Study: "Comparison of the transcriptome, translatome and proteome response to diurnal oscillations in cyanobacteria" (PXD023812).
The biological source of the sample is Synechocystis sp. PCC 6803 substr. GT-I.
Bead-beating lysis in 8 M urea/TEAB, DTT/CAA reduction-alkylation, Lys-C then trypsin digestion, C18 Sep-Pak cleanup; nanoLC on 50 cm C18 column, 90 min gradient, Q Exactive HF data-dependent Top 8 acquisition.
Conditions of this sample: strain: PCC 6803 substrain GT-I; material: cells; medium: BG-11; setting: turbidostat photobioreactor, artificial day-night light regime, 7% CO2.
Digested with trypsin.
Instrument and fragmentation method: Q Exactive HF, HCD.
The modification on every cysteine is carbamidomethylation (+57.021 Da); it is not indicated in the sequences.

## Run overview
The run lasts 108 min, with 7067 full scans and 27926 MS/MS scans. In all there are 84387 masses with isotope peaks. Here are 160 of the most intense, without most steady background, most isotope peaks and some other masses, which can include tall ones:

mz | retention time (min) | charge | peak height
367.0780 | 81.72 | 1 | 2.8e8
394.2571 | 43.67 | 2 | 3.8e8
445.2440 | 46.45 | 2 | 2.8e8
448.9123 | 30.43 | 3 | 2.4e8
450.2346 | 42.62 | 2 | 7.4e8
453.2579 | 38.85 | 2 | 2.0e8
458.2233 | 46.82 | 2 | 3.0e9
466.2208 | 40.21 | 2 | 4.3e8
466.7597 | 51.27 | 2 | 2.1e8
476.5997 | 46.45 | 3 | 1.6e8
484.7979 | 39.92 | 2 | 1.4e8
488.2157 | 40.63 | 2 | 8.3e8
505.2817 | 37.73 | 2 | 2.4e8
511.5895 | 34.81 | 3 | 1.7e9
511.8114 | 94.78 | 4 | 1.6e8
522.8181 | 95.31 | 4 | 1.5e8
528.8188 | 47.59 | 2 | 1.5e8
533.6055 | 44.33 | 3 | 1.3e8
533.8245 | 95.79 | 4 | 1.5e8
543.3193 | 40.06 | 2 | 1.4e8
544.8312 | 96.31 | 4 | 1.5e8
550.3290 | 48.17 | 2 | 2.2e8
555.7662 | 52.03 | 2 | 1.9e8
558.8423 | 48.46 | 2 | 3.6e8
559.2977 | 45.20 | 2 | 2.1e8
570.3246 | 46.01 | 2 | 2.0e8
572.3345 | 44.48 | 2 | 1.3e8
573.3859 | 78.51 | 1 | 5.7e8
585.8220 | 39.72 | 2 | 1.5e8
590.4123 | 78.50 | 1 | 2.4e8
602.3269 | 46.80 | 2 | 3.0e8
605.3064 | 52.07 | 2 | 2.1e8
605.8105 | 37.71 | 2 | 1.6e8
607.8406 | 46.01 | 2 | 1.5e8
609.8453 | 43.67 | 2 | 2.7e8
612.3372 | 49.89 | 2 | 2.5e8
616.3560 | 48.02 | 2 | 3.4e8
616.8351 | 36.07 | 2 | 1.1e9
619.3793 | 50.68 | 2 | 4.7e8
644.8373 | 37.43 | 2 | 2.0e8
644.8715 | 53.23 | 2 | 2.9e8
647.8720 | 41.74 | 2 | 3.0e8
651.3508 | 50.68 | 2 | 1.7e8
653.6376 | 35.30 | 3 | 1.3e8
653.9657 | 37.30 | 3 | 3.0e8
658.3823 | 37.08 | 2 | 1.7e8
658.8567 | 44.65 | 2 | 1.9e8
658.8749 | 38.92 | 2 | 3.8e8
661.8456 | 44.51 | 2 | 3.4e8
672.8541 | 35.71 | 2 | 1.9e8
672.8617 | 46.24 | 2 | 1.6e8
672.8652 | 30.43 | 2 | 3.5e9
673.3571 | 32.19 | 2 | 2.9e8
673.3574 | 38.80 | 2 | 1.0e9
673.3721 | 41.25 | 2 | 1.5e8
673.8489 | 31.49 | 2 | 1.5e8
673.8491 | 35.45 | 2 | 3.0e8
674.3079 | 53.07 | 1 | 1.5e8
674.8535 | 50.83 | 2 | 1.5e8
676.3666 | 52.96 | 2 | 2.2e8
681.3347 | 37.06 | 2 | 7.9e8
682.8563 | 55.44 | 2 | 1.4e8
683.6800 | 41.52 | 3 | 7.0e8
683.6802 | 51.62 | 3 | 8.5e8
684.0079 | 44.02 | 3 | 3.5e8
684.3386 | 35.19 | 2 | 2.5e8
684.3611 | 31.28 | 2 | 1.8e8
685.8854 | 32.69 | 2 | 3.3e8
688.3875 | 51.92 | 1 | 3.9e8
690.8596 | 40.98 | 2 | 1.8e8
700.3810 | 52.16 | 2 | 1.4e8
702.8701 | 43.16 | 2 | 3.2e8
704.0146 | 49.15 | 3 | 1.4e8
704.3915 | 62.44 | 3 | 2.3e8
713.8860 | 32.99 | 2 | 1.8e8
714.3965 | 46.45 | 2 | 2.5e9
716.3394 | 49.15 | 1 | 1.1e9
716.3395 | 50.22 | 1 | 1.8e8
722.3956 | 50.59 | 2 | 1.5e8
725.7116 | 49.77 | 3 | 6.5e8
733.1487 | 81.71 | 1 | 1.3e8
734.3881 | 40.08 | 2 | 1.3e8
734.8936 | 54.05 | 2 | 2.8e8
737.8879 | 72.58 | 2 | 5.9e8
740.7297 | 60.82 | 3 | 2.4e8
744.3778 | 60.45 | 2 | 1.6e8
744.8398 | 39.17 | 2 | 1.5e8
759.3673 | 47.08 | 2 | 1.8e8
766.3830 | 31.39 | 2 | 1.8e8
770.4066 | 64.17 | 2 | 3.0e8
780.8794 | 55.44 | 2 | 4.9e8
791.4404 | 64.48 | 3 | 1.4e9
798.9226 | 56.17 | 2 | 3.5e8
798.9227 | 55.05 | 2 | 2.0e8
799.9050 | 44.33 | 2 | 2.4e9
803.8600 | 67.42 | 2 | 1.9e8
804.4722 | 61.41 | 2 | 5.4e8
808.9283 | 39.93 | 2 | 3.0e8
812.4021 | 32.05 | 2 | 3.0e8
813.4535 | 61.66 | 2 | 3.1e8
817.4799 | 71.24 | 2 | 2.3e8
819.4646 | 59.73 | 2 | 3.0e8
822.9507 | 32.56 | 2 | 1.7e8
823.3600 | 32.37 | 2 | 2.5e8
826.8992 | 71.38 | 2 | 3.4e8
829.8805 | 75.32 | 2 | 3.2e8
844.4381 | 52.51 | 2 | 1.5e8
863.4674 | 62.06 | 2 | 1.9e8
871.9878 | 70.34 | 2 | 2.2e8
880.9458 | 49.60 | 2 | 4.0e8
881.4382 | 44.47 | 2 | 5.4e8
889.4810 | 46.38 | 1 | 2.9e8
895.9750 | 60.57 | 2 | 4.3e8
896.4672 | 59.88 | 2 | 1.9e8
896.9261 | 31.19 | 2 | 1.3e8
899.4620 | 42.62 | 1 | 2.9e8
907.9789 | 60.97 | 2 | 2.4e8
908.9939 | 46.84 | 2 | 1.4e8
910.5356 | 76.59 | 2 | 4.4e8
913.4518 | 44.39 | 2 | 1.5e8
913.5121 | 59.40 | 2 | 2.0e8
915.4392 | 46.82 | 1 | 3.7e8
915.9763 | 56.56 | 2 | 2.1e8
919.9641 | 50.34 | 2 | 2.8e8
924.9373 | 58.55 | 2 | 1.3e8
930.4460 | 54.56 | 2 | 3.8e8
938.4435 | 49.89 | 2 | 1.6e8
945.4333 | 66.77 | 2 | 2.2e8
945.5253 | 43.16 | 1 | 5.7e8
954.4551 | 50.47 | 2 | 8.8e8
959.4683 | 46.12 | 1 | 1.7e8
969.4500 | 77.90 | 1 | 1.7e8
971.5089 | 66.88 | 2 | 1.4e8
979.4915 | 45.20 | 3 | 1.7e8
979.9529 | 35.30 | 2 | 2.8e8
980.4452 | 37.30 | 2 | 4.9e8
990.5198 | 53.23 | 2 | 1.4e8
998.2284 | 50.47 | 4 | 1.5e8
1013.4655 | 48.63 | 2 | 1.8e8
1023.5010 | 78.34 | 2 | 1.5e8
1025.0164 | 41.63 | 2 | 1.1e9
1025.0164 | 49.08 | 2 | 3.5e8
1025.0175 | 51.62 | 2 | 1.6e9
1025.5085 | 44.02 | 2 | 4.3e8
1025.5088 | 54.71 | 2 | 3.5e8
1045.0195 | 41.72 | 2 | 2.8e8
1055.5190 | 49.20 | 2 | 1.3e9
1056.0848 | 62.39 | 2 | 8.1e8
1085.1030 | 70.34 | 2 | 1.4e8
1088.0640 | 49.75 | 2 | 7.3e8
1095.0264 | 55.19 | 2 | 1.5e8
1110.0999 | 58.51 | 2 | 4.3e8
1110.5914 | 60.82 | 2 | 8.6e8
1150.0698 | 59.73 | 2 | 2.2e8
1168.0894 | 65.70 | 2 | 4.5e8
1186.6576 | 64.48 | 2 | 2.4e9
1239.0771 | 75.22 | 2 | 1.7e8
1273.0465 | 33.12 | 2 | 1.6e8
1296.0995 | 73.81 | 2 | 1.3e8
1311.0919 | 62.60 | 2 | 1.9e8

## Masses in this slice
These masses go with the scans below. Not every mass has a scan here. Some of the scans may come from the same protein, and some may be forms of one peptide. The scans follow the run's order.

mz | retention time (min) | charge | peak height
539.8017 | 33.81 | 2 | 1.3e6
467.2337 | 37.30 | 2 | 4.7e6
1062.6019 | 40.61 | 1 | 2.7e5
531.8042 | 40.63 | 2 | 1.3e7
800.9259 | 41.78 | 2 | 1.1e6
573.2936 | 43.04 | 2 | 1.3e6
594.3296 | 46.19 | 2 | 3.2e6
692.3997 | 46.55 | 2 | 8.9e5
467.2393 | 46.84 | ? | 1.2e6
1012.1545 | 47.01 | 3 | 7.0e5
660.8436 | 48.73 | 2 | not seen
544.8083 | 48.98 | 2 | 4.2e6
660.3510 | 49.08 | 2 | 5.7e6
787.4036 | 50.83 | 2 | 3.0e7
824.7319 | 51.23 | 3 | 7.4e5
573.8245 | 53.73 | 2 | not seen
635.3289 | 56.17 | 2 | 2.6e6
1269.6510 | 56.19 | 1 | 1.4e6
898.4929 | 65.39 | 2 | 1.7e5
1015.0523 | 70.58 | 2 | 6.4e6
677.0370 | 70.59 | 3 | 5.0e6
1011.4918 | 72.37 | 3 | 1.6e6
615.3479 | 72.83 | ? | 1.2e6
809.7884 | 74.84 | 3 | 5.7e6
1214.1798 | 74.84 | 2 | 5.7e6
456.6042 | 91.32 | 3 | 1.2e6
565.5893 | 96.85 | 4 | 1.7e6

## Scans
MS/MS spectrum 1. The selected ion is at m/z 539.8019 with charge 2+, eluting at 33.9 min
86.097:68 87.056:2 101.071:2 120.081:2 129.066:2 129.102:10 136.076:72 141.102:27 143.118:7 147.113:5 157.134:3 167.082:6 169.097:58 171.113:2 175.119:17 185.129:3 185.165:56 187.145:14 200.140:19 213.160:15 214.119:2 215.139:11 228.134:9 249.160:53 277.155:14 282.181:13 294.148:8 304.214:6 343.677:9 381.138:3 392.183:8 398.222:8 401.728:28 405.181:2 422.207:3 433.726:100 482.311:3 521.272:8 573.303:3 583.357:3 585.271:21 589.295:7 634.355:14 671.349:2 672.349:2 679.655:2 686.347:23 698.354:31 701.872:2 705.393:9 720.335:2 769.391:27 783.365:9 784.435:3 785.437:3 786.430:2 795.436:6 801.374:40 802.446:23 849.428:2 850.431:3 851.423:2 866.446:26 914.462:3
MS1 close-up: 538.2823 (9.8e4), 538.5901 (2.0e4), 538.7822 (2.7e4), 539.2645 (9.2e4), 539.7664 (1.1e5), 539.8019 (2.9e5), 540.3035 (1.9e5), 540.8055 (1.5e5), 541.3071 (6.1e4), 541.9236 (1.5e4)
Explained peaks: {"147.11": "y1", "294.15": "y2", "422.21": "y3", "585.27": "y4", "698.35": "y5", "769.39": "y6", "866.45": "y7", "433.73": "y7++", "213.16": "b2", "129.10": "y1-H2O", "405.18": "y3-NH3", "521.27": "y4-CH4SO", "634.36": "y5-CH4SO", "705.39": "y6-CH4SO", "802.45": "y7-CH4SO", "401.73": "y7-CH4SO++", "185.17": "a2", "141.10": "PA-CO internal", "157.13": "AI-CO internal", "169.10": "PA internal", "185.13": "AI internal", "249.16": "IY-CO internal", "277.16": "IY internal", "282.18": "PAI internal", "573.30": "PAIYQ internal", "720.34": "PAIYQM[Oxidation] internal", "86.10": "immonium L/I", "101.07": "immonium Q", "136.08": "immonium Y"}
Top candidate: LVPAIYQM[Oxidation]K (0.99)
Source protein: Glucose-6-phosphate 1-dehydrogenase (zwf, P73411)

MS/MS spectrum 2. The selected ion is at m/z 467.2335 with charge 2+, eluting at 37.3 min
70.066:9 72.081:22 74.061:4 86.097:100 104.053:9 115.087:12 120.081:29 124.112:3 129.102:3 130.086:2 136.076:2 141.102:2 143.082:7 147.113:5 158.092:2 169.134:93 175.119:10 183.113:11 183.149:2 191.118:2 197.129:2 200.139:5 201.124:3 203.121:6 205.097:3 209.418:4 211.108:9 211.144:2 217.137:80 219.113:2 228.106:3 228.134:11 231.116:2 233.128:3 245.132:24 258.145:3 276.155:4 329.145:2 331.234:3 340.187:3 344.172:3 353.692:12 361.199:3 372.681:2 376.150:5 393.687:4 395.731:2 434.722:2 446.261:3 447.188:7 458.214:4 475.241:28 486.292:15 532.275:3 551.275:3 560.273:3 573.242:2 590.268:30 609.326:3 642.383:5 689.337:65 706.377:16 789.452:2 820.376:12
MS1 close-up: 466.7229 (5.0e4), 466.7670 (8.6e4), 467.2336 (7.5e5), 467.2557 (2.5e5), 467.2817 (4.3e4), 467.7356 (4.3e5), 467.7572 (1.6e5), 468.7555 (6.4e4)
Explained peaks: {"175.12": "y1", "361.20": "y2", "475.24": "y3", "590.27": "y4", "689.34": "y5", "820.38": "y6", "245.13": "b2", "158.09": "y1-NH3", "344.17": "y2-NH3", "458.21": "y3-NH3", "573.24": "y4-NH3", "217.14": "a2", "203.12": "MV-CO internal", "231.12": "MV internal", "329.15": "VDN internal", "72.08": "immonium V", "86.10": "immonium L/I", "104.05": "immonium M"}
Top candidate: LMVDNWR (0.99)
Source protein: Glucose-6-phosphate 1-dehydrogenase (zwf, P73411)

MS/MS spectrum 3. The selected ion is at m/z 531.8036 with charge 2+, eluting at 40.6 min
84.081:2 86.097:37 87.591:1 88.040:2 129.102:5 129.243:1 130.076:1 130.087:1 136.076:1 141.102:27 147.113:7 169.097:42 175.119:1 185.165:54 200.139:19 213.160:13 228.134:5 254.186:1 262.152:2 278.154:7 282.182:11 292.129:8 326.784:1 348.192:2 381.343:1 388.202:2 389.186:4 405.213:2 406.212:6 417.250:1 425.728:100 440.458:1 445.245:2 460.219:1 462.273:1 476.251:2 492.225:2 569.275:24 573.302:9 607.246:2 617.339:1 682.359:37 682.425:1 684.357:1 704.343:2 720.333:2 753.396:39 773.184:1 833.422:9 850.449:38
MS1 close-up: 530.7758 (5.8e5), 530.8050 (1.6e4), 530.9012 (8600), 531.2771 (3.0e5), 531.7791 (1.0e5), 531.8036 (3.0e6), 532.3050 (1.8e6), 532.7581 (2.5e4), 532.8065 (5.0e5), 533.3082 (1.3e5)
Relative to scan 1, this peptide measures about 16.00 Da lighter. Recurring here: that scan's b2 and y1. Shifted by that mass: scan 1's y2 to 278.15, y3 to 406.21, y4 to 569.28, y5 to 682.36, y6 to 753.40.
Explained peaks: {"147.11": "y1", "278.15": "y2", "406.21": "y3", "569.28": "y4", "682.36": "y5", "753.40": "y6", "850.45": "y7", "425.73": "y7++", "213.16": "b2", "129.10": "y1-H2O", "130.09": "y1-NH3", "388.20": "y3-H2O", "389.19": "y3-NH3", "833.42": "y7-NH3", "185.17": "a2", "141.10": "PA-CO internal", "169.10": "PA internal", "282.18": "PAI internal", "292.13": "YQ internal", "348.19": "AIY internal", "405.21": "IYQ internal", "445.25": "PAIY internal", "476.25": "AIYQ internal", "573.30": "PAIYQ internal", "704.34": "PAIYQM internal", "84.08": "immonium K-NH3", "86.10": "immonium L/I", "136.08": "immonium Y"}
Top candidate: LVPAIYQMK (0.99)
Source protein: Glucose-6-phosphate 1-dehydrogenase (zwf, P73411)

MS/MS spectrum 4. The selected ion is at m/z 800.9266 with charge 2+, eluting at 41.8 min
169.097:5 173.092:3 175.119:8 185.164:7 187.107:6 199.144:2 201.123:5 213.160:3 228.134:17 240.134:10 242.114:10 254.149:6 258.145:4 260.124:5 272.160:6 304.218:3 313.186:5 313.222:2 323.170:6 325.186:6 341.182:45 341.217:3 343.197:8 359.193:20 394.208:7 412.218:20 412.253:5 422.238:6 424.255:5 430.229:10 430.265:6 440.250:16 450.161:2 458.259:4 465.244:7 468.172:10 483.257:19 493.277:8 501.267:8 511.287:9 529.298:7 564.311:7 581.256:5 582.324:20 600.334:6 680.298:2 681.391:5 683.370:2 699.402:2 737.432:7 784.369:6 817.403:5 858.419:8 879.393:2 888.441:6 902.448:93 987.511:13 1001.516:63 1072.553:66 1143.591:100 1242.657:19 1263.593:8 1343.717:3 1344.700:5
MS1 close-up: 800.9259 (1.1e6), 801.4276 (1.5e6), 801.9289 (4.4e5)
Explained peaks: {"175.12": "y1", "902.45": "y8", "1001.52": "y9", "501.27": "y9++", "1072.55": "y10", "1143.59": "y11", "1242.66": "y12", "1343.72": "y13", "187.11": "b2", "258.15": "b3", "359.19": "b4", "458.26": "b5", "529.30": "b6", "600.33": "b7", "699.40": "b8", "784.37": "y7-NH3", "169.10": "b2-H2O", "240.13": "b3-H2O", "341.18": "b4-H2O", "440.25": "b5-H2O", "511.29": "b6-H2O", "582.32": "b7-H2O", "681.39": "b8-H2O", "430.27": "a5", "173.09": "AT internal", "201.12": "TV internal", "242.11": "SAT-H2O internal", "254.15": "ATV-H2O internal", "260.12": "SAT internal", "272.16": "ATV internal", "341.22": "VAAV internal", "343.20": "ATVA internal"}
Top candidate: VSATVAAVTPWSGAQR (0.99)
Source protein: Ribosomal RNA small subunit methyltransferase G (rsmG, Q55787)

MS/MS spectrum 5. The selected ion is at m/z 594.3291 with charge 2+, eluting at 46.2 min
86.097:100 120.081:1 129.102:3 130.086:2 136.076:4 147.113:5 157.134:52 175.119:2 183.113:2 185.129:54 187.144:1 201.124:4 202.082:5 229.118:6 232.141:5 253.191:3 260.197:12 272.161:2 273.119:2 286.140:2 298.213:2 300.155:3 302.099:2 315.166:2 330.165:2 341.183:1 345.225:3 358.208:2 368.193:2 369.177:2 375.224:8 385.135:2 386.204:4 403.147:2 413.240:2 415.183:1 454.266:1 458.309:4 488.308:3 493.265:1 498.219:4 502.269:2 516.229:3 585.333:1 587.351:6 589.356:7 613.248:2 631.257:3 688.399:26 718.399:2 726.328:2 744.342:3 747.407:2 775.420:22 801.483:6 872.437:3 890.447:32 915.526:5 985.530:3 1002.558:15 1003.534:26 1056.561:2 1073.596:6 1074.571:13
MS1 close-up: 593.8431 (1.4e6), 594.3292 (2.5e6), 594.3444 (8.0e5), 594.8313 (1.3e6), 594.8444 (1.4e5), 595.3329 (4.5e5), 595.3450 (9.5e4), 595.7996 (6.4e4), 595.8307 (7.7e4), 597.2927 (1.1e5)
Explained peaks: {"147.11": "y1", "260.20": "y2", "375.22": "y3", "488.31": "y4", "589.36": "y5", "718.40": "y6", "775.42": "y7", "890.45": "y8", "1003.53": "y9", "502.27": "y9++", "1074.57": "y10", "185.13": "b2", "298.21": "b3", "413.24": "b4", "129.10": "y1-H2O", "130.09": "y1-NH3", "872.44": "y8-H2O", "493.27": "y9-H2O++", "1056.56": "y10-H2O", "157.13": "a2", "201.12": "LD-CO internal", "229.12": "LD internal", "286.14": "LDG internal", "300.16": "ALD internal", "302.10": "DGE internal", "330.17": "TID internal", "403.15": "DGET internal", "415.18": "LDGE internal", "86.10": "immonium L/I"}
Top candidate: LALDGETIDLK (0.99)
Source protein: Long-chain-fatty-acid CoA ligase (slr1609, P73004)
Another precursor seems to contribute: IASNITELIGR, 2+, precursor 593.84. Ions: y1 175.12, y2 232.14, b3 272.16, y3 345.23, b4 386.20, y4 458.31, y5 587.35, y6 688.40, y7 801.48, y8 915.53, y9 1002.56, y10 1073.60

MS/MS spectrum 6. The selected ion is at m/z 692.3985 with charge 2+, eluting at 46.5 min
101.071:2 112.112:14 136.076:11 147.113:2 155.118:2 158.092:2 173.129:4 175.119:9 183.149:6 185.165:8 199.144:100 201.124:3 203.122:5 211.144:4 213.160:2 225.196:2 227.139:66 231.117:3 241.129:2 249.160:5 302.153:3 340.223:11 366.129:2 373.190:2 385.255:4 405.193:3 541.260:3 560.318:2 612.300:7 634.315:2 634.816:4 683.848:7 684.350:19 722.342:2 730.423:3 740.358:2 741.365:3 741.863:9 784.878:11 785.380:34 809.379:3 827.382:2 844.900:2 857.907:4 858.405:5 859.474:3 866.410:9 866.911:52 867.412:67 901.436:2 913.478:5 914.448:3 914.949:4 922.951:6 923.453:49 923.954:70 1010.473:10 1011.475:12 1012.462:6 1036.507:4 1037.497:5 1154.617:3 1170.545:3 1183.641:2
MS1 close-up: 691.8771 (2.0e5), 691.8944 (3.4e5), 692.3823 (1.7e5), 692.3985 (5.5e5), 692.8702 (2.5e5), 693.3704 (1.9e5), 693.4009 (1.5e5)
Explained peaks: none
Top candidate: no reliable match

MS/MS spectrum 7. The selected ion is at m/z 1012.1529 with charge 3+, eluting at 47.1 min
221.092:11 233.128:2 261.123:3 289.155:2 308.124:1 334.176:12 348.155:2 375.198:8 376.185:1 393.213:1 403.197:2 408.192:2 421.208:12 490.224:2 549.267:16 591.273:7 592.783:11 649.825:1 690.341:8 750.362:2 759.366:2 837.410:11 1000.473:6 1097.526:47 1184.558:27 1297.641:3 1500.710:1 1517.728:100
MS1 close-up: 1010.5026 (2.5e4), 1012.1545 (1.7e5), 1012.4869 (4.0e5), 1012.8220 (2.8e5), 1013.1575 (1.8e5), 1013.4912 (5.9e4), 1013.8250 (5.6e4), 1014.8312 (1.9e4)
Explained peaks: none
Top candidate: unknown

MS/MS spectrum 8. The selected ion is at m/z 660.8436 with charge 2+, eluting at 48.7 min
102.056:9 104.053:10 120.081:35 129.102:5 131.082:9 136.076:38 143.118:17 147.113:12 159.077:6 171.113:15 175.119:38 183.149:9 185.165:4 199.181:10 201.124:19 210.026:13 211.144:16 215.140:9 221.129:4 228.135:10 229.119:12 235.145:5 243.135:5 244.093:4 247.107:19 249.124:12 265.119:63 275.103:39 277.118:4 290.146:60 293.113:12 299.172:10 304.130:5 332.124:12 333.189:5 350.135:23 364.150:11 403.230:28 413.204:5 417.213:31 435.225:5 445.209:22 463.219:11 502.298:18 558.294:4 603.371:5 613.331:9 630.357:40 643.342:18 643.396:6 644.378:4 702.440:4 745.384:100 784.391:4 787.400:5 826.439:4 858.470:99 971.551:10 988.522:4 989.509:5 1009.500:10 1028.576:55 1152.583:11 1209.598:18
Explained peaks: {"175.12": "y1", "290.15": "y2", "403.23": "y3", "502.30": "y4", "630.36": "y5", "745.38": "y6", "858.47": "y7", "971.55": "y8", "1028.58": "y9", "293.11": "b2", "350.14": "b3", "463.22": "b4", "613.33": "y5-NH3", "275.10": "b2-H2O", "332.12": "b3-H2O", "445.21": "b4-H2O", "558.29": "b5-H2O", "102.06": "a1", "265.12": "a2", "435.23": "a4", "143.12": "GL-CO internal", "171.11": "GL internal", "201.12": "ID-CO internal", "228.14": "QV internal", "229.12": "ID internal", "244.09": "DQ internal", "136.08": "immonium Y"}
Top candidate: EYGLIDQVIN[Deamidated]R (0.99)
Source protein: ATP-dependent Clp protease proteolytic subunit 1 (clpP1, P54416)

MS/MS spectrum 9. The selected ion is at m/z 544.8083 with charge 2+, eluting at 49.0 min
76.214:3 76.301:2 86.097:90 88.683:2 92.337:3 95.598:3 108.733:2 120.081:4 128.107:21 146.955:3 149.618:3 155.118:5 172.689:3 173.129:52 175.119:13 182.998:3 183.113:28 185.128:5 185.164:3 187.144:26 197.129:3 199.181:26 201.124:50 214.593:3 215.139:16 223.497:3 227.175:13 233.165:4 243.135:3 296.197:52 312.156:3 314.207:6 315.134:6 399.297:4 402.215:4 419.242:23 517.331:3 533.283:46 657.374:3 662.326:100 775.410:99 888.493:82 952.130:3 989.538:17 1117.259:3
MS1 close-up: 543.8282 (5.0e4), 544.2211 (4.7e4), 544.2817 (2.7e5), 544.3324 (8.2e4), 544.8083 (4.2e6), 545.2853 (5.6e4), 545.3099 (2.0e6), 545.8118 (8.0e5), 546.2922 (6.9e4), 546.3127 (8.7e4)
Explained peaks: {"175.12": "y1", "419.24": "y3", "533.28": "y4", "662.33": "y5", "775.41": "y6", "888.49": "y7", "989.54": "y8", "201.12": "b2", "314.21": "b3", "402.22": "y3-NH3", "183.11": "b2-H2O", "296.20": "b3-H2O", "173.13": "a2", "187.14": "TL-CO internal", "197.13": "TL-H2O internal", "199.18": "LL-CO internal", "215.14": "TL internal", "227.18": "LL internal", "243.14": "LE internal", "86.10": "immonium L/I", "120.08": "immonium F"}
Top candidate: VTLLENPFR (0.99)
Source protein: Glucose-6-phosphate 1-dehydrogenase (zwf, P73411)

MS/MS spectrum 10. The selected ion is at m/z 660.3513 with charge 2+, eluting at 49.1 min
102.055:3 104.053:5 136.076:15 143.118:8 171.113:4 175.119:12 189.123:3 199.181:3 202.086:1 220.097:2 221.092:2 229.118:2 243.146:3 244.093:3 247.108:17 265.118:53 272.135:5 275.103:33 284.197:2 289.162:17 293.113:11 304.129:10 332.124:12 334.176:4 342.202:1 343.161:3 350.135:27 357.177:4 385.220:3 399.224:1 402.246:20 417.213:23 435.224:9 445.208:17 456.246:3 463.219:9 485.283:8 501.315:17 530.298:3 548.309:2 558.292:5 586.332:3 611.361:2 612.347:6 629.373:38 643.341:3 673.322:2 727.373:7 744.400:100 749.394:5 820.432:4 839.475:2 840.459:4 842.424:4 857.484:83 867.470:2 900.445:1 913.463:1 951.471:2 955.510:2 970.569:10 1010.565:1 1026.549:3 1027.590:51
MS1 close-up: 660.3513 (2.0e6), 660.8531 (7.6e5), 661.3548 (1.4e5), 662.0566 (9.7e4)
Against scan 8, the neutral mass is about 0.98 Da lighter. The peaks in common include scan 8's b2, b3, b4 and y1. Moved by the same mass: scan 8's y2 to 289.16, y3 to 402.25, y4 to 501.32, y5 to 629.37, y6 to 744.40.
Explained peaks: {"175.12": "y1", "289.16": "y2", "402.25": "y3", "501.32": "y4", "629.37": "y5", "744.40": "y6", "857.48": "y7", "970.57": "y8", "1027.59": "y9", "293.11": "b2", "350.14": "b3", "463.22": "b4", "272.14": "y2-NH3", "385.22": "y3-NH3", "612.35": "y5-NH3", "727.37": "y6-NH3", "839.48": "y7-H2O", "840.46": "y7-NH3", "1010.57": "y9-NH3", "275.10": "b2-H2O", "332.12": "b3-H2O", "445.21": "b4-H2O", "558.29": "b5-H2O", "673.32": "b6-H2O", "900.45": "b8-H2O", "102.06": "a1", "265.12": "a2", "435.22": "a4", "143.12": "GL-CO internal", "171.11": "GL internal", "221.09": "YG internal", "229.12": "ID internal", "244.09": "DQ internal", "284.20": "GLI internal", "334.18": "YGL internal", "342.20": "LID internal", "343.16": "DQV internal", "357.18": "IDQ internal", "399.22": "GLID internal", "456.25": "IDQV internal", "136.08": "immonium Y"}
Top candidate: EYGLIDQVINR (0.99)
Source protein: ATP-dependent Clp protease proteolytic subunit 1 (clpP1, P54416)

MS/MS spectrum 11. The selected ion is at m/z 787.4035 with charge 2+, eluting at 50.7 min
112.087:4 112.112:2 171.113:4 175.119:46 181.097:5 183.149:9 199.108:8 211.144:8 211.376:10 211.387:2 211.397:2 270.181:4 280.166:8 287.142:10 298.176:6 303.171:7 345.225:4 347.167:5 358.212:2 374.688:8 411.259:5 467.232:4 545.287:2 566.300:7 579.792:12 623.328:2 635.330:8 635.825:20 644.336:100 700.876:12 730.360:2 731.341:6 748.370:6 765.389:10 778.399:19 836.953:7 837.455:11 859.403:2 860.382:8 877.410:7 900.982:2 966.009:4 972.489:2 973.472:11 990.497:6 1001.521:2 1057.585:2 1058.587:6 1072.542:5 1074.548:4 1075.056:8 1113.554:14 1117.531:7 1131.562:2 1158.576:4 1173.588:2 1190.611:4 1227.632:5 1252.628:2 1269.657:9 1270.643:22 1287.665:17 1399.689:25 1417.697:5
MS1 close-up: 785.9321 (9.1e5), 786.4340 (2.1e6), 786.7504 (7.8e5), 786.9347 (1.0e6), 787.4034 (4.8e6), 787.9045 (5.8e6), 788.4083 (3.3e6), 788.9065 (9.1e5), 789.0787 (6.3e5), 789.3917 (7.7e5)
Explained peaks: {"175.12": "y1", "347.17": "y3", "748.37": "y7", "374.69": "y7++", "877.41": "y8", "990.50": "y9", "545.29": "y10++", "1190.61": "y11", "1287.67": "y12", "644.34": "y12++", "700.88": "y13++", "287.14": "b2", "1227.63": "b11", "1399.69": "b13", "730.36": "y7-H2O", "731.34": "y7-NH3", "859.40": "y8-H2O", "860.38": "y8-NH3", "972.49": "y9-H2O", "973.47": "y9-NH3", "1072.54": "y10-NH3", "1173.59": "y11-NH3", "1269.66": "y12-H2O", "1270.64": "y12-NH3", "635.33": "y12-H2O++", "635.83": "y12-NH3++", "467.23": "b4-H2O", "566.30": "b5-H2O", "778.40": "parent-H2O++", "171.11": "PT-CO internal", "181.10": "PT-H2O internal", "183.15": "IP-CO internal", "199.11": "PT internal", "211.14": "IP internal", "280.17": "PTV-H2O internal", "298.18": "PTV internal", "411.26": "IPTV internal", "112.09": "immonium R-NH3"}
Top candidate: [Acetyl]-MIPTVIETSGRGDR (0.99)
Source protein: ATP-dependent Clp protease proteolytic subunit 1 (clpP1, P54416)

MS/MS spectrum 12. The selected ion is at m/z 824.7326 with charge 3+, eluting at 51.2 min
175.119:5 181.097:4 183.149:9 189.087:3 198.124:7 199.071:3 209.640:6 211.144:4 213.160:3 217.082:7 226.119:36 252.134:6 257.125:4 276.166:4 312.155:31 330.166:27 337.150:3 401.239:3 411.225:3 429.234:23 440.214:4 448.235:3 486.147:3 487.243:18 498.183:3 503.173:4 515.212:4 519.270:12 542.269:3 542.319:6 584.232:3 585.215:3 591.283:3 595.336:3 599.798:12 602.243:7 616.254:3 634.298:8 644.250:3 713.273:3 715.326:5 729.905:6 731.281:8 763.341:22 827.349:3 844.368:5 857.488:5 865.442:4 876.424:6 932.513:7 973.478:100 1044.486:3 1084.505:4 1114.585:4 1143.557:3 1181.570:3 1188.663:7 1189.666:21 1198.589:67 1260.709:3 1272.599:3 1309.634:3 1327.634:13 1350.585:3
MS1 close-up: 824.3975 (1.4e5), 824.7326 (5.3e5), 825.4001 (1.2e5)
Explained peaks: {"175.12": "y1", "448.24": "y3", "519.27": "y4", "634.30": "y5", "763.34": "y6", "876.42": "y7", "973.48": "y8", "487.24": "y8++", "1198.59": "y10", "599.80": "y10++", "1327.63": "y11", "217.08": "b2", "330.17": "b3", "429.23": "b4", "542.32": "b5", "1044.49": "b10", "1143.56": "b11", "1272.60": "b12", "1084.51": "y9-NH3", "542.27": "y9-H2O++", "1181.57": "y10-NH3", "591.28": "y10-NH3++", "199.07": "b2-H2O", "312.16": "b3-H2O", "411.23": "b4-H2O", "189.09": "a2", "401.24": "a4", "183.15": "PI-CO internal", "198.12": "PQ-CO internal", "211.14": "PI internal", "213.16": "IV internal", "226.12": "PQ internal", "440.21": "NVEP internal"}
Top candidate: DTIVLSN[Deamidated]GENVEPQPIEDACLR isolated at M+2 (0.80) or DTIVLSNGEN[Deamidated]VEPQPIEDACLR isolated at M+2 (0.10)
Source protein: Long-chain-fatty-acid CoA ligase (slr1609, P73004)

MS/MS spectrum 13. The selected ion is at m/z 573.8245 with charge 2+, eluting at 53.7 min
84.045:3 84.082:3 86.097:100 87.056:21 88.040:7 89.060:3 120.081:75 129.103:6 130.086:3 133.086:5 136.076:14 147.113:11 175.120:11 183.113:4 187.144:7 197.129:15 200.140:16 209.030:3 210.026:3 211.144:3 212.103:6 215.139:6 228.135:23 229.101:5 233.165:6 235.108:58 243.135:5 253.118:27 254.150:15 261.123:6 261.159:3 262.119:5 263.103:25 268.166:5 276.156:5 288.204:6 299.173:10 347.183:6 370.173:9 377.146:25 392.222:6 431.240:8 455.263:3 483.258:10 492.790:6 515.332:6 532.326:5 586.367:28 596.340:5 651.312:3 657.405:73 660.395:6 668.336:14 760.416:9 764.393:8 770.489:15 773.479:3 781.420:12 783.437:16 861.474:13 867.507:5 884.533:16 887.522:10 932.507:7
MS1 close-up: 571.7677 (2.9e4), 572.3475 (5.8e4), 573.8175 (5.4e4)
Explained peaks: {"147.11": "y1", "276.16": "y2", "861.47": "y7", "431.24": "y7++", "932.51": "y8", "215.14": "b2", "129.10": "y1-H2O", "130.09": "y1-NH3", "197.13": "b2-H2O", "268.17": "b3-H2O", "187.14": "a2", "84.05": "immonium E-H2O", "84.08": "immonium K-NH3", "86.10": "immonium L/I", "88.04": "immonium D", "120.08": "immonium F"}
Top candidate: ITAPLDFLEK (0.90)
Source protein: Ribosomal RNA small subunit methyltransferase G (rsmG, Q55787)

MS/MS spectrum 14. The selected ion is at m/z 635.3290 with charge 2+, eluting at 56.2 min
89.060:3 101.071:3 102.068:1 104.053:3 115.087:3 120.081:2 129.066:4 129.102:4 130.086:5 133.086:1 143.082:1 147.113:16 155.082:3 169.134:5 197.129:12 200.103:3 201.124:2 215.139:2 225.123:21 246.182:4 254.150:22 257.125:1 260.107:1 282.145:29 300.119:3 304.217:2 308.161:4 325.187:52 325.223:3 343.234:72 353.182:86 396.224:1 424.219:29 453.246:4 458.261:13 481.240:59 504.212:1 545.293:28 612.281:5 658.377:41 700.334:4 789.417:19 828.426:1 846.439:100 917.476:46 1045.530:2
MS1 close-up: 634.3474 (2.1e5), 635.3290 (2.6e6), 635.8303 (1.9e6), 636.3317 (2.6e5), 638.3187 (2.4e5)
Explained peaks: {"147.11": "y1", "246.18": "y2", "343.23": "y3", "458.26": "y4", "545.29": "y5", "658.38": "y6", "789.42": "y7", "846.44": "y8", "917.48": "y9", "1045.53": "y11", "225.12": "b2", "282.15": "b3", "353.18": "b4", "424.22": "b5", "481.24": "b6", "612.28": "b7", "129.10": "y1-H2O", "130.09": "y1-NH3", "325.22": "y3-H2O", "828.43": "y8-H2O", "197.13": "a2", "254.15": "a3", "325.19": "a4", "396.22": "a5", "453.25": "a6", "115.09": "AA-CO internal", "129.07": "GA internal", "143.08": "AA internal", "200.10": "GAA internal", "201.12": "LS internal", "257.13": "GAAG internal", "260.11": "AGM internal", "300.12": "SDP internal", "101.07": "immonium Q", "104.05": "immonium M"}
Top candidate: [Gln->pyro-Glu]-QLGAAGMLSDPVK (0.99)
Source protein: Glucose-6-phosphate 1-dehydrogenase (zwf, P73411)

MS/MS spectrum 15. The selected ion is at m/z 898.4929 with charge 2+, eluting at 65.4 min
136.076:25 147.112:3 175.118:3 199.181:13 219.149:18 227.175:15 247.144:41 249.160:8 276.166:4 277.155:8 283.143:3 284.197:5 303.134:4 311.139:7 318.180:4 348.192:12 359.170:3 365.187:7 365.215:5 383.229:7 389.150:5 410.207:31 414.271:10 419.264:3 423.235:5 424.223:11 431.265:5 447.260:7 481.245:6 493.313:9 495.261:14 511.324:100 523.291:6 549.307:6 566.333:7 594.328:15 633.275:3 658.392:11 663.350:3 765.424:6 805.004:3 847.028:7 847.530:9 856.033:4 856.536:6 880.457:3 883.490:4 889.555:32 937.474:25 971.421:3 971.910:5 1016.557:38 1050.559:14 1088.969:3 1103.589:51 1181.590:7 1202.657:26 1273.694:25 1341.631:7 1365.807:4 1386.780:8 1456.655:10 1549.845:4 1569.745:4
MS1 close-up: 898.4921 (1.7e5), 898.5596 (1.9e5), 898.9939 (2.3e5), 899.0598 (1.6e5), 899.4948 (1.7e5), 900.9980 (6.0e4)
Explained peaks: {"147.11": "y1", "414.27": "y4", "511.32": "y5", "658.39": "y6", "1016.56": "y9", "1103.59": "y10", "1202.66": "y11", "1273.69": "y12", "1386.78": "y13", "1549.85": "y14", "247.14": "b2", "410.21": "b3", "523.29": "b4", "594.33": "b5", "219.15": "a2", "566.33": "a5", "249.16": "YL-CO internal", "277.16": "YL internal", "283.14": "FY-CO internal", "284.20": "LAV internal", "311.14": "FY internal", "348.19": "YLA internal", "359.17": "PNF internal", "424.22": "FYL internal", "447.26": "YLAV internal", "495.26": "FYLA internal", "136.08": "immonium Y"}
Top candidate: VFYLAVSPNFFPPGIK (0.99)
Source protein: Glucose-6-phosphate 1-dehydrogenase (zwf, P73411)
Another precursor seems to contribute: LLLDCMLGDQTLFTR, 2+, precursor 898.46. Ions: y1 175.12, b2 227.18, y2 276.17, y3 423.24, y6 765.42, y7 880.46, y8 937.47, y9 1050.56, y11 1341.63, y12 1456.66, y13 1569.75

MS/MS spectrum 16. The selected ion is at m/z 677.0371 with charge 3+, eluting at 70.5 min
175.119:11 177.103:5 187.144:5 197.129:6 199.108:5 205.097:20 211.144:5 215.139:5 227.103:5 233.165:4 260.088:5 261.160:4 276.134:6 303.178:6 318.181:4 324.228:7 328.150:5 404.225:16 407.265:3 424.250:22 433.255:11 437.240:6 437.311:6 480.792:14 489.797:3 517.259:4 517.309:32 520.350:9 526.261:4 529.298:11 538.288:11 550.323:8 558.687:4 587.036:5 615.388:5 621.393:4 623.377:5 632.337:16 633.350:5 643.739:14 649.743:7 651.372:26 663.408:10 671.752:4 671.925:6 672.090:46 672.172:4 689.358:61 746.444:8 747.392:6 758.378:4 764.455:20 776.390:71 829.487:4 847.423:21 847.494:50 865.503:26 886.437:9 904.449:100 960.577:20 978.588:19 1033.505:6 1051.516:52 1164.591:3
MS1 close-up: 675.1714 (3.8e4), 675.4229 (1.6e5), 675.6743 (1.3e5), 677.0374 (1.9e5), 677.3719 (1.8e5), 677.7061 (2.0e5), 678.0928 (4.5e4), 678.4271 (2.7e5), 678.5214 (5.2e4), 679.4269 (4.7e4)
Explained peaks: {"175.12": "y1", "303.18": "y2", "404.23": "y3", "517.31": "y4", "632.34": "y5", "689.36": "y6", "776.39": "y7", "847.42": "y8", "904.45": "y9", "1051.52": "y10", "526.26": "y10++", "1164.59": "y11", "199.11": "b2", "328.15": "b3", "538.29": "b5", "651.37": "b6", "764.46": "b7", "865.50": "b8", "978.59": "b9", "758.38": "y7-H2O", "886.44": "y9-H2O", "1033.51": "y10-H2O", "517.26": "y10-H2O++", "746.44": "b7-H2O", "847.49": "b8-H2O", "960.58": "b9-H2O", "623.38": "a6", "177.10": "FG-CO internal", "187.14": "LT-CO internal", "197.13": "LT-H2O internal", "205.10": "FG internal", "211.14": "PL internal", "215.14": "LT internal", "227.10": "PE internal", "233.17": "IF-CO internal", "260.09": "SGD internal", "261.16": "IF internal", "276.13": "FGA internal", "318.18": "IFG internal", "324.23": "PLI internal", "437.24": "PEPL internal", "437.31": "PLIL internal", "550.32": "PEPLI internal", "663.41": "PEPLIL internal"}
Top candidate: TPEPLILTIFGASGDLTQR (0.99)
Source protein: Glucose-6-phosphate 1-dehydrogenase (zwf, P73411)

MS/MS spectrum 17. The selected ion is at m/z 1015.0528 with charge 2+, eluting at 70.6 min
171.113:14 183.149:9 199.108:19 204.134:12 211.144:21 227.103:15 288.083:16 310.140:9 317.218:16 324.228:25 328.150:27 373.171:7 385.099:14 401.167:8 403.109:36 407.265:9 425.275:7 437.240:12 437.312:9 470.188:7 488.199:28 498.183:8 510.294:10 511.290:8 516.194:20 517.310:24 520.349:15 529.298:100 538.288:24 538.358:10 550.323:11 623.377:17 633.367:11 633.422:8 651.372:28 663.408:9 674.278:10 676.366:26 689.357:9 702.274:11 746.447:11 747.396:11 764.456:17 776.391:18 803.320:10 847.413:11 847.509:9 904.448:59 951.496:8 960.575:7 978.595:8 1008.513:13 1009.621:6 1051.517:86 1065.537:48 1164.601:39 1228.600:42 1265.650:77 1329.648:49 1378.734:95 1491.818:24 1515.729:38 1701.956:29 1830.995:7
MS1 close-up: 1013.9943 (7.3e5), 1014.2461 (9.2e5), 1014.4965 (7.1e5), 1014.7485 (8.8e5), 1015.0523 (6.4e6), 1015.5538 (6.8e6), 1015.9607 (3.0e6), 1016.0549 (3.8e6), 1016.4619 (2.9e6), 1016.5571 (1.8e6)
Same neutral mass as scan 16, in a different charge state and at about the same time. Shared peaks include scan 16's b7, b9, y4, y6, y7, y9, y10 and y11.
Explained peaks: {"517.31": "y4", "689.36": "y6", "776.39": "y7", "904.45": "y9", "1051.52": "y10", "1164.60": "y11", "1265.65": "y12", "1378.73": "y13", "1491.82": "y14", "1701.96": "y16", "1831.00": "y17", "199.11": "b2", "328.15": "b3", "538.29": "b5", "651.37": "b6", "764.46": "b7", "978.60": "b9", "310.14": "b3-H2O", "633.37": "b6-H2O", "746.45": "b7-H2O", "960.58": "b9-H2O", "171.11": "a2", "510.29": "a5", "623.38": "a6", "183.15": "PL-CO internal", "211.14": "PL internal", "227.10": "PE internal", "324.23": "PLI internal", "373.17": "SGDL internal", "437.24": "PEPL internal", "437.31": "PLIL internal", "538.36": "PLILT internal", "550.32": "PEPLI internal", "663.41": "PEPLIL internal"}
Top candidate: TPEPLILTIFGASGDLTQR (0.99)
Source protein: Glucose-6-phosphate 1-dehydrogenase (zwf, P73411)

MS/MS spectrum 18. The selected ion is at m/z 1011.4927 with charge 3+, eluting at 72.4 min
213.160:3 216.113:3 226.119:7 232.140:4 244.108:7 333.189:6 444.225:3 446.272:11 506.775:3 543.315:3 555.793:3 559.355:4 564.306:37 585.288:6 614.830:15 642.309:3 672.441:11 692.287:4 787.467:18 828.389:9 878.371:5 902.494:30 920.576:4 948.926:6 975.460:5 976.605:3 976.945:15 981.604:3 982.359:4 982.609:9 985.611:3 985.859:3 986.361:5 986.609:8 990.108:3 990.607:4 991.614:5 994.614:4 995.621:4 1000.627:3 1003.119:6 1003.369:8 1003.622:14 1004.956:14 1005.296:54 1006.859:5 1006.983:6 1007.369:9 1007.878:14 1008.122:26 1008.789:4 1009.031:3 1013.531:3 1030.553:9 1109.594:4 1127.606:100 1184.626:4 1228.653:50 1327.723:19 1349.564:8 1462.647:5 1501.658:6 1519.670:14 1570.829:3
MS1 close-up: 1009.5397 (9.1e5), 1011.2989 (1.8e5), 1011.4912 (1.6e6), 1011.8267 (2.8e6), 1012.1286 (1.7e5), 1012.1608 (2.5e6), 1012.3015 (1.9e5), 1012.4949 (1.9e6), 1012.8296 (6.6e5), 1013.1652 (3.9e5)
Explained peaks: {"232.14": "y2", "333.19": "y3", "446.27": "y4", "559.36": "y5", "672.44": "y6", "787.47": "y7", "902.49": "y8", "1030.55": "y9", "1127.61": "y10", "564.31": "y10++", "1228.65": "y11", "614.83": "y11++", "1327.72": "y12", "1570.83": "y14", "213.16": "b2", "585.29": "b5", "642.31": "b6", "828.39": "b7", "975.46": "b8", "1349.56": "b12", "1462.65": "b13", "1519.67": "b14", "1013.53": "y9-NH3", "506.78": "y9-H2O++", "1109.59": "y10-H2O", "555.79": "y10-NH3++", "1501.66": "b14-H2O", "216.11": "GW-CO internal", "226.12": "PQ internal", "244.11": "GW internal", "444.23": "GWVT internal"}
Top candidate: VLDQEGWFDSGDLGWVTPQN[Deamidated]DLILTGR (0.99)
Source protein: Long-chain-fatty-acid CoA ligase (slr1609, P73004)

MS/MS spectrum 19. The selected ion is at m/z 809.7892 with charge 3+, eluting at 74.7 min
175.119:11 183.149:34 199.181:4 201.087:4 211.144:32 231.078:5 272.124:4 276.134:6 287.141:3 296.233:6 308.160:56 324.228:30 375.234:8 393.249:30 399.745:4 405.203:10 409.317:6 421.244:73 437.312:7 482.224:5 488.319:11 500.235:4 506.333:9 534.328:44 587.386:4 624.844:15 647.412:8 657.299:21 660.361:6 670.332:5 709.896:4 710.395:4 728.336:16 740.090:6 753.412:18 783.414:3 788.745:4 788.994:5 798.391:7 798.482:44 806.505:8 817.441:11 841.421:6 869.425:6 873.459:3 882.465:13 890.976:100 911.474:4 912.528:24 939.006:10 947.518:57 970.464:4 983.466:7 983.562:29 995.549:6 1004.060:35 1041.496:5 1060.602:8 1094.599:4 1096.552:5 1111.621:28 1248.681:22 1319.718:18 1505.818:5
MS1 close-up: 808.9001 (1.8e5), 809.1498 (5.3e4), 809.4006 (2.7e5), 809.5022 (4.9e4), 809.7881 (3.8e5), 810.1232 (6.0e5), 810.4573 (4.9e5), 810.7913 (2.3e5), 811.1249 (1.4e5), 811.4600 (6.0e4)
Explained peaks: {"175.12": "y1", "375.23": "y3", "488.32": "y4", "587.39": "y5", "798.48": "y7", "399.75": "y7++", "912.53": "y8", "983.56": "y9", "1111.62": "y10", "1248.68": "y11", "624.84": "y11++", "1319.72": "y12", "660.36": "y12++", "709.90": "y13++", "1505.82": "y14", "753.41": "y14++", "817.44": "y15++", "890.98": "y16++", "947.52": "y17++", "1004.06": "y18++", "1060.60": "y19++", "308.16": "b3", "421.24": "b4", "534.33": "b5", "647.41": "b6", "1094.60": "y10-NH3", "882.47": "y16-NH3++", "939.01": "y17-NH3++", "995.55": "y18-NH3++", "393.25": "a4", "506.33": "a5", "183.15": "PL-CO internal", "211.14": "PL internal", "276.13": "FQ internal", "324.23": "PLL internal", "437.31": "PLLI internal", "710.40": "y13++ iso1"}
Top candidate: [Gln->pyro-Glu]-QVPLLIFQSVAHQANPNVLSLR (0.99)
Source protein: Glucose-6-phosphate 1-dehydrogenase (zwf, P73411)

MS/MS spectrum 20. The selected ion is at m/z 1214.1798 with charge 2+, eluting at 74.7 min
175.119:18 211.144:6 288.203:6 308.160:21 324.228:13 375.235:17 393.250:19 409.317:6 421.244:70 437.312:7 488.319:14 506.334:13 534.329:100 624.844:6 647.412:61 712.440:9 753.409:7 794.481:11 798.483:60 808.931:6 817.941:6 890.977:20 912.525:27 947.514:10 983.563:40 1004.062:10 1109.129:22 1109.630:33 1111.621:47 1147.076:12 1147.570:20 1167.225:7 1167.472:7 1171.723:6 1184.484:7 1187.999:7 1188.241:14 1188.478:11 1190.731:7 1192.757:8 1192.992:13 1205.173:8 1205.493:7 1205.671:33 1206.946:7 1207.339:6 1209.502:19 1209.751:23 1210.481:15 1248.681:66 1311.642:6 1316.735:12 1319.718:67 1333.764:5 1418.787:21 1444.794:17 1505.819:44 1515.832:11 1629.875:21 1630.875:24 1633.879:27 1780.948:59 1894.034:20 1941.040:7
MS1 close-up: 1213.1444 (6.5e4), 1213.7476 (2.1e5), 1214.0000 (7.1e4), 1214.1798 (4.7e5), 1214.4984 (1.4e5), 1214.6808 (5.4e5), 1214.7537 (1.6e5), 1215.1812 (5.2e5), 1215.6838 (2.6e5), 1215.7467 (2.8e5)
Same neutral mass as scan 19, at another charge and at about the same time. Shared peaks include scan 19's y11, y11++, y12, y14, y14++, y16++, y17++ and y18++.
Explained peaks: {"175.12": "y1", "288.20": "y2", "375.24": "y3", "488.32": "y4", "798.48": "y7", "912.53": "y8", "983.56": "y9", "1111.62": "y10", "1248.68": "y11", "624.84": "y11++", "1319.72": "y12", "1418.79": "y13", "1505.82": "y14", "753.41": "y14++", "1633.88": "y15", "1780.95": "y16", "890.98": "y16++", "1894.03": "y17", "947.51": "y17++", "1004.06": "y18++", "1109.13": "y20++", "308.16": "b3", "421.24": "b4", "534.33": "b5", "647.41": "b6", "794.48": "b7", "1316.74": "b12", "1444.79": "b13", "1515.83": "b14", "1629.88": "b15", "808.93": "y15-NH3++", "393.25": "a4", "506.33": "a5", "1205.17": "parent-H2O++", "1205.67": "parent-NH3++", "211.14": "PL internal", "324.23": "PLL internal", "437.31": "PLLI internal", "712.44": "PLLIFQ internal", "1109.63": "y20++ iso1", "1630.88": "b15 iso1"}
Top candidate: [Gln->pyro-Glu]-QVPLLIFQSVAHQANPNVLSLR (0.99)
Source protein: Glucose-6-phosphate 1-dehydrogenase (zwf, P73411)

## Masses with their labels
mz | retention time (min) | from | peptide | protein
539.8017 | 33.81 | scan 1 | LVPAIYQM[Oxidation]K | zwf
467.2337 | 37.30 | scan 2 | LMVDNWR | zwf
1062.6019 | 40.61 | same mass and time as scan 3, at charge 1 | LVPAIYQMK | zwf
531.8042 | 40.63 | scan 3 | LVPAIYQMK | zwf
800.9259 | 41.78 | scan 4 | VSATVAAVTPWSGAQR | rsmG
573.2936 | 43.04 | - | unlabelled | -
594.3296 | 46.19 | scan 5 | LALDGETIDLK | Long-chain-fatty-acid CoA ligase (P73004)
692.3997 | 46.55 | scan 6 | unlabelled | -
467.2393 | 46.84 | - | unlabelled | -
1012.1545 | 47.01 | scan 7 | unlabelled | -
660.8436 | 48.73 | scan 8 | EYGLIDQVIN[Deamidated]R | clpP1
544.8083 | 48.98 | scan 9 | VTLLENPFR | zwf
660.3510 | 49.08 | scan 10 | EYGLIDQVINR | clpP1
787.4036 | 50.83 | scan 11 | [Acetyl]-MIPTVIETSGRGDR | clpP1
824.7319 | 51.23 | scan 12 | DTIVLSN[Deamidated]GENVEPQPIEDACLR isolated at M+2 (uncertain) | Long-chain-fatty-acid CoA ligase (P73004)
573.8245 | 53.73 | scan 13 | ITAPLDFLEK | rsmG
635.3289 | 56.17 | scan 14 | [Gln->pyro-Glu]-QLGAAGMLSDPVK | zwf
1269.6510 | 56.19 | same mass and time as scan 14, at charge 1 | [Gln->pyro-Glu]-QLGAAGMLSDPVK | zwf
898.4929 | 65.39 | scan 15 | VFYLAVSPNFFPPGIK | zwf
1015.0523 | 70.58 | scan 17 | TPEPLILTIFGASGDLTQR | zwf
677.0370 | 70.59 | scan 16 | TPEPLILTIFGASGDLTQR | zwf
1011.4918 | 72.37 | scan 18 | VLDQEGWFDSGDLGWVTPQN[Deamidated]DLILTGR | Long-chain-fatty-acid CoA ligase (P73004)
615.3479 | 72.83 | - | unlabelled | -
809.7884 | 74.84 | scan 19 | [Gln->pyro-Glu]-QVPLLIFQSVAHQANPNVLSLR | zwf
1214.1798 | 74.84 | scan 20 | [Gln->pyro-Glu]-QVPLLIFQSVAHQANPNVLSLR | zwf
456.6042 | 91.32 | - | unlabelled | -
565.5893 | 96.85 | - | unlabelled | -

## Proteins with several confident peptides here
- Scans 1, 2, 3, 9, 14, 15, 16, 17, 19 and 20: 7 peptides of Glucose-6-phosphate 1-dehydrogenase (zwf, P73411). These scans cover residues 2-10, 18-36, 38-46, 132-160, 341-347 and 374-395 of its 509 residues.
- Scans 4 and 13: 2 peptides of Ribosomal RNA small subunit methyltransferase G (rsmG, Q55787). These scans cover residues 64-73 and 218-233 of its 264 residues.
- Scans 5, 12 and 18: 3 peptides of Long-chain-fatty-acid CoA ligase (slr1609, P73004). These scans cover residues 187-197, 521-547 and 550-571 of its 696 residues.
- Scans 8, 10 and 11: 2 peptides of ATP-dependent Clp protease proteolytic subunit 1 (clpP1, P54416). These scans cover residues 1-14 and 180-190 of its 198 residues.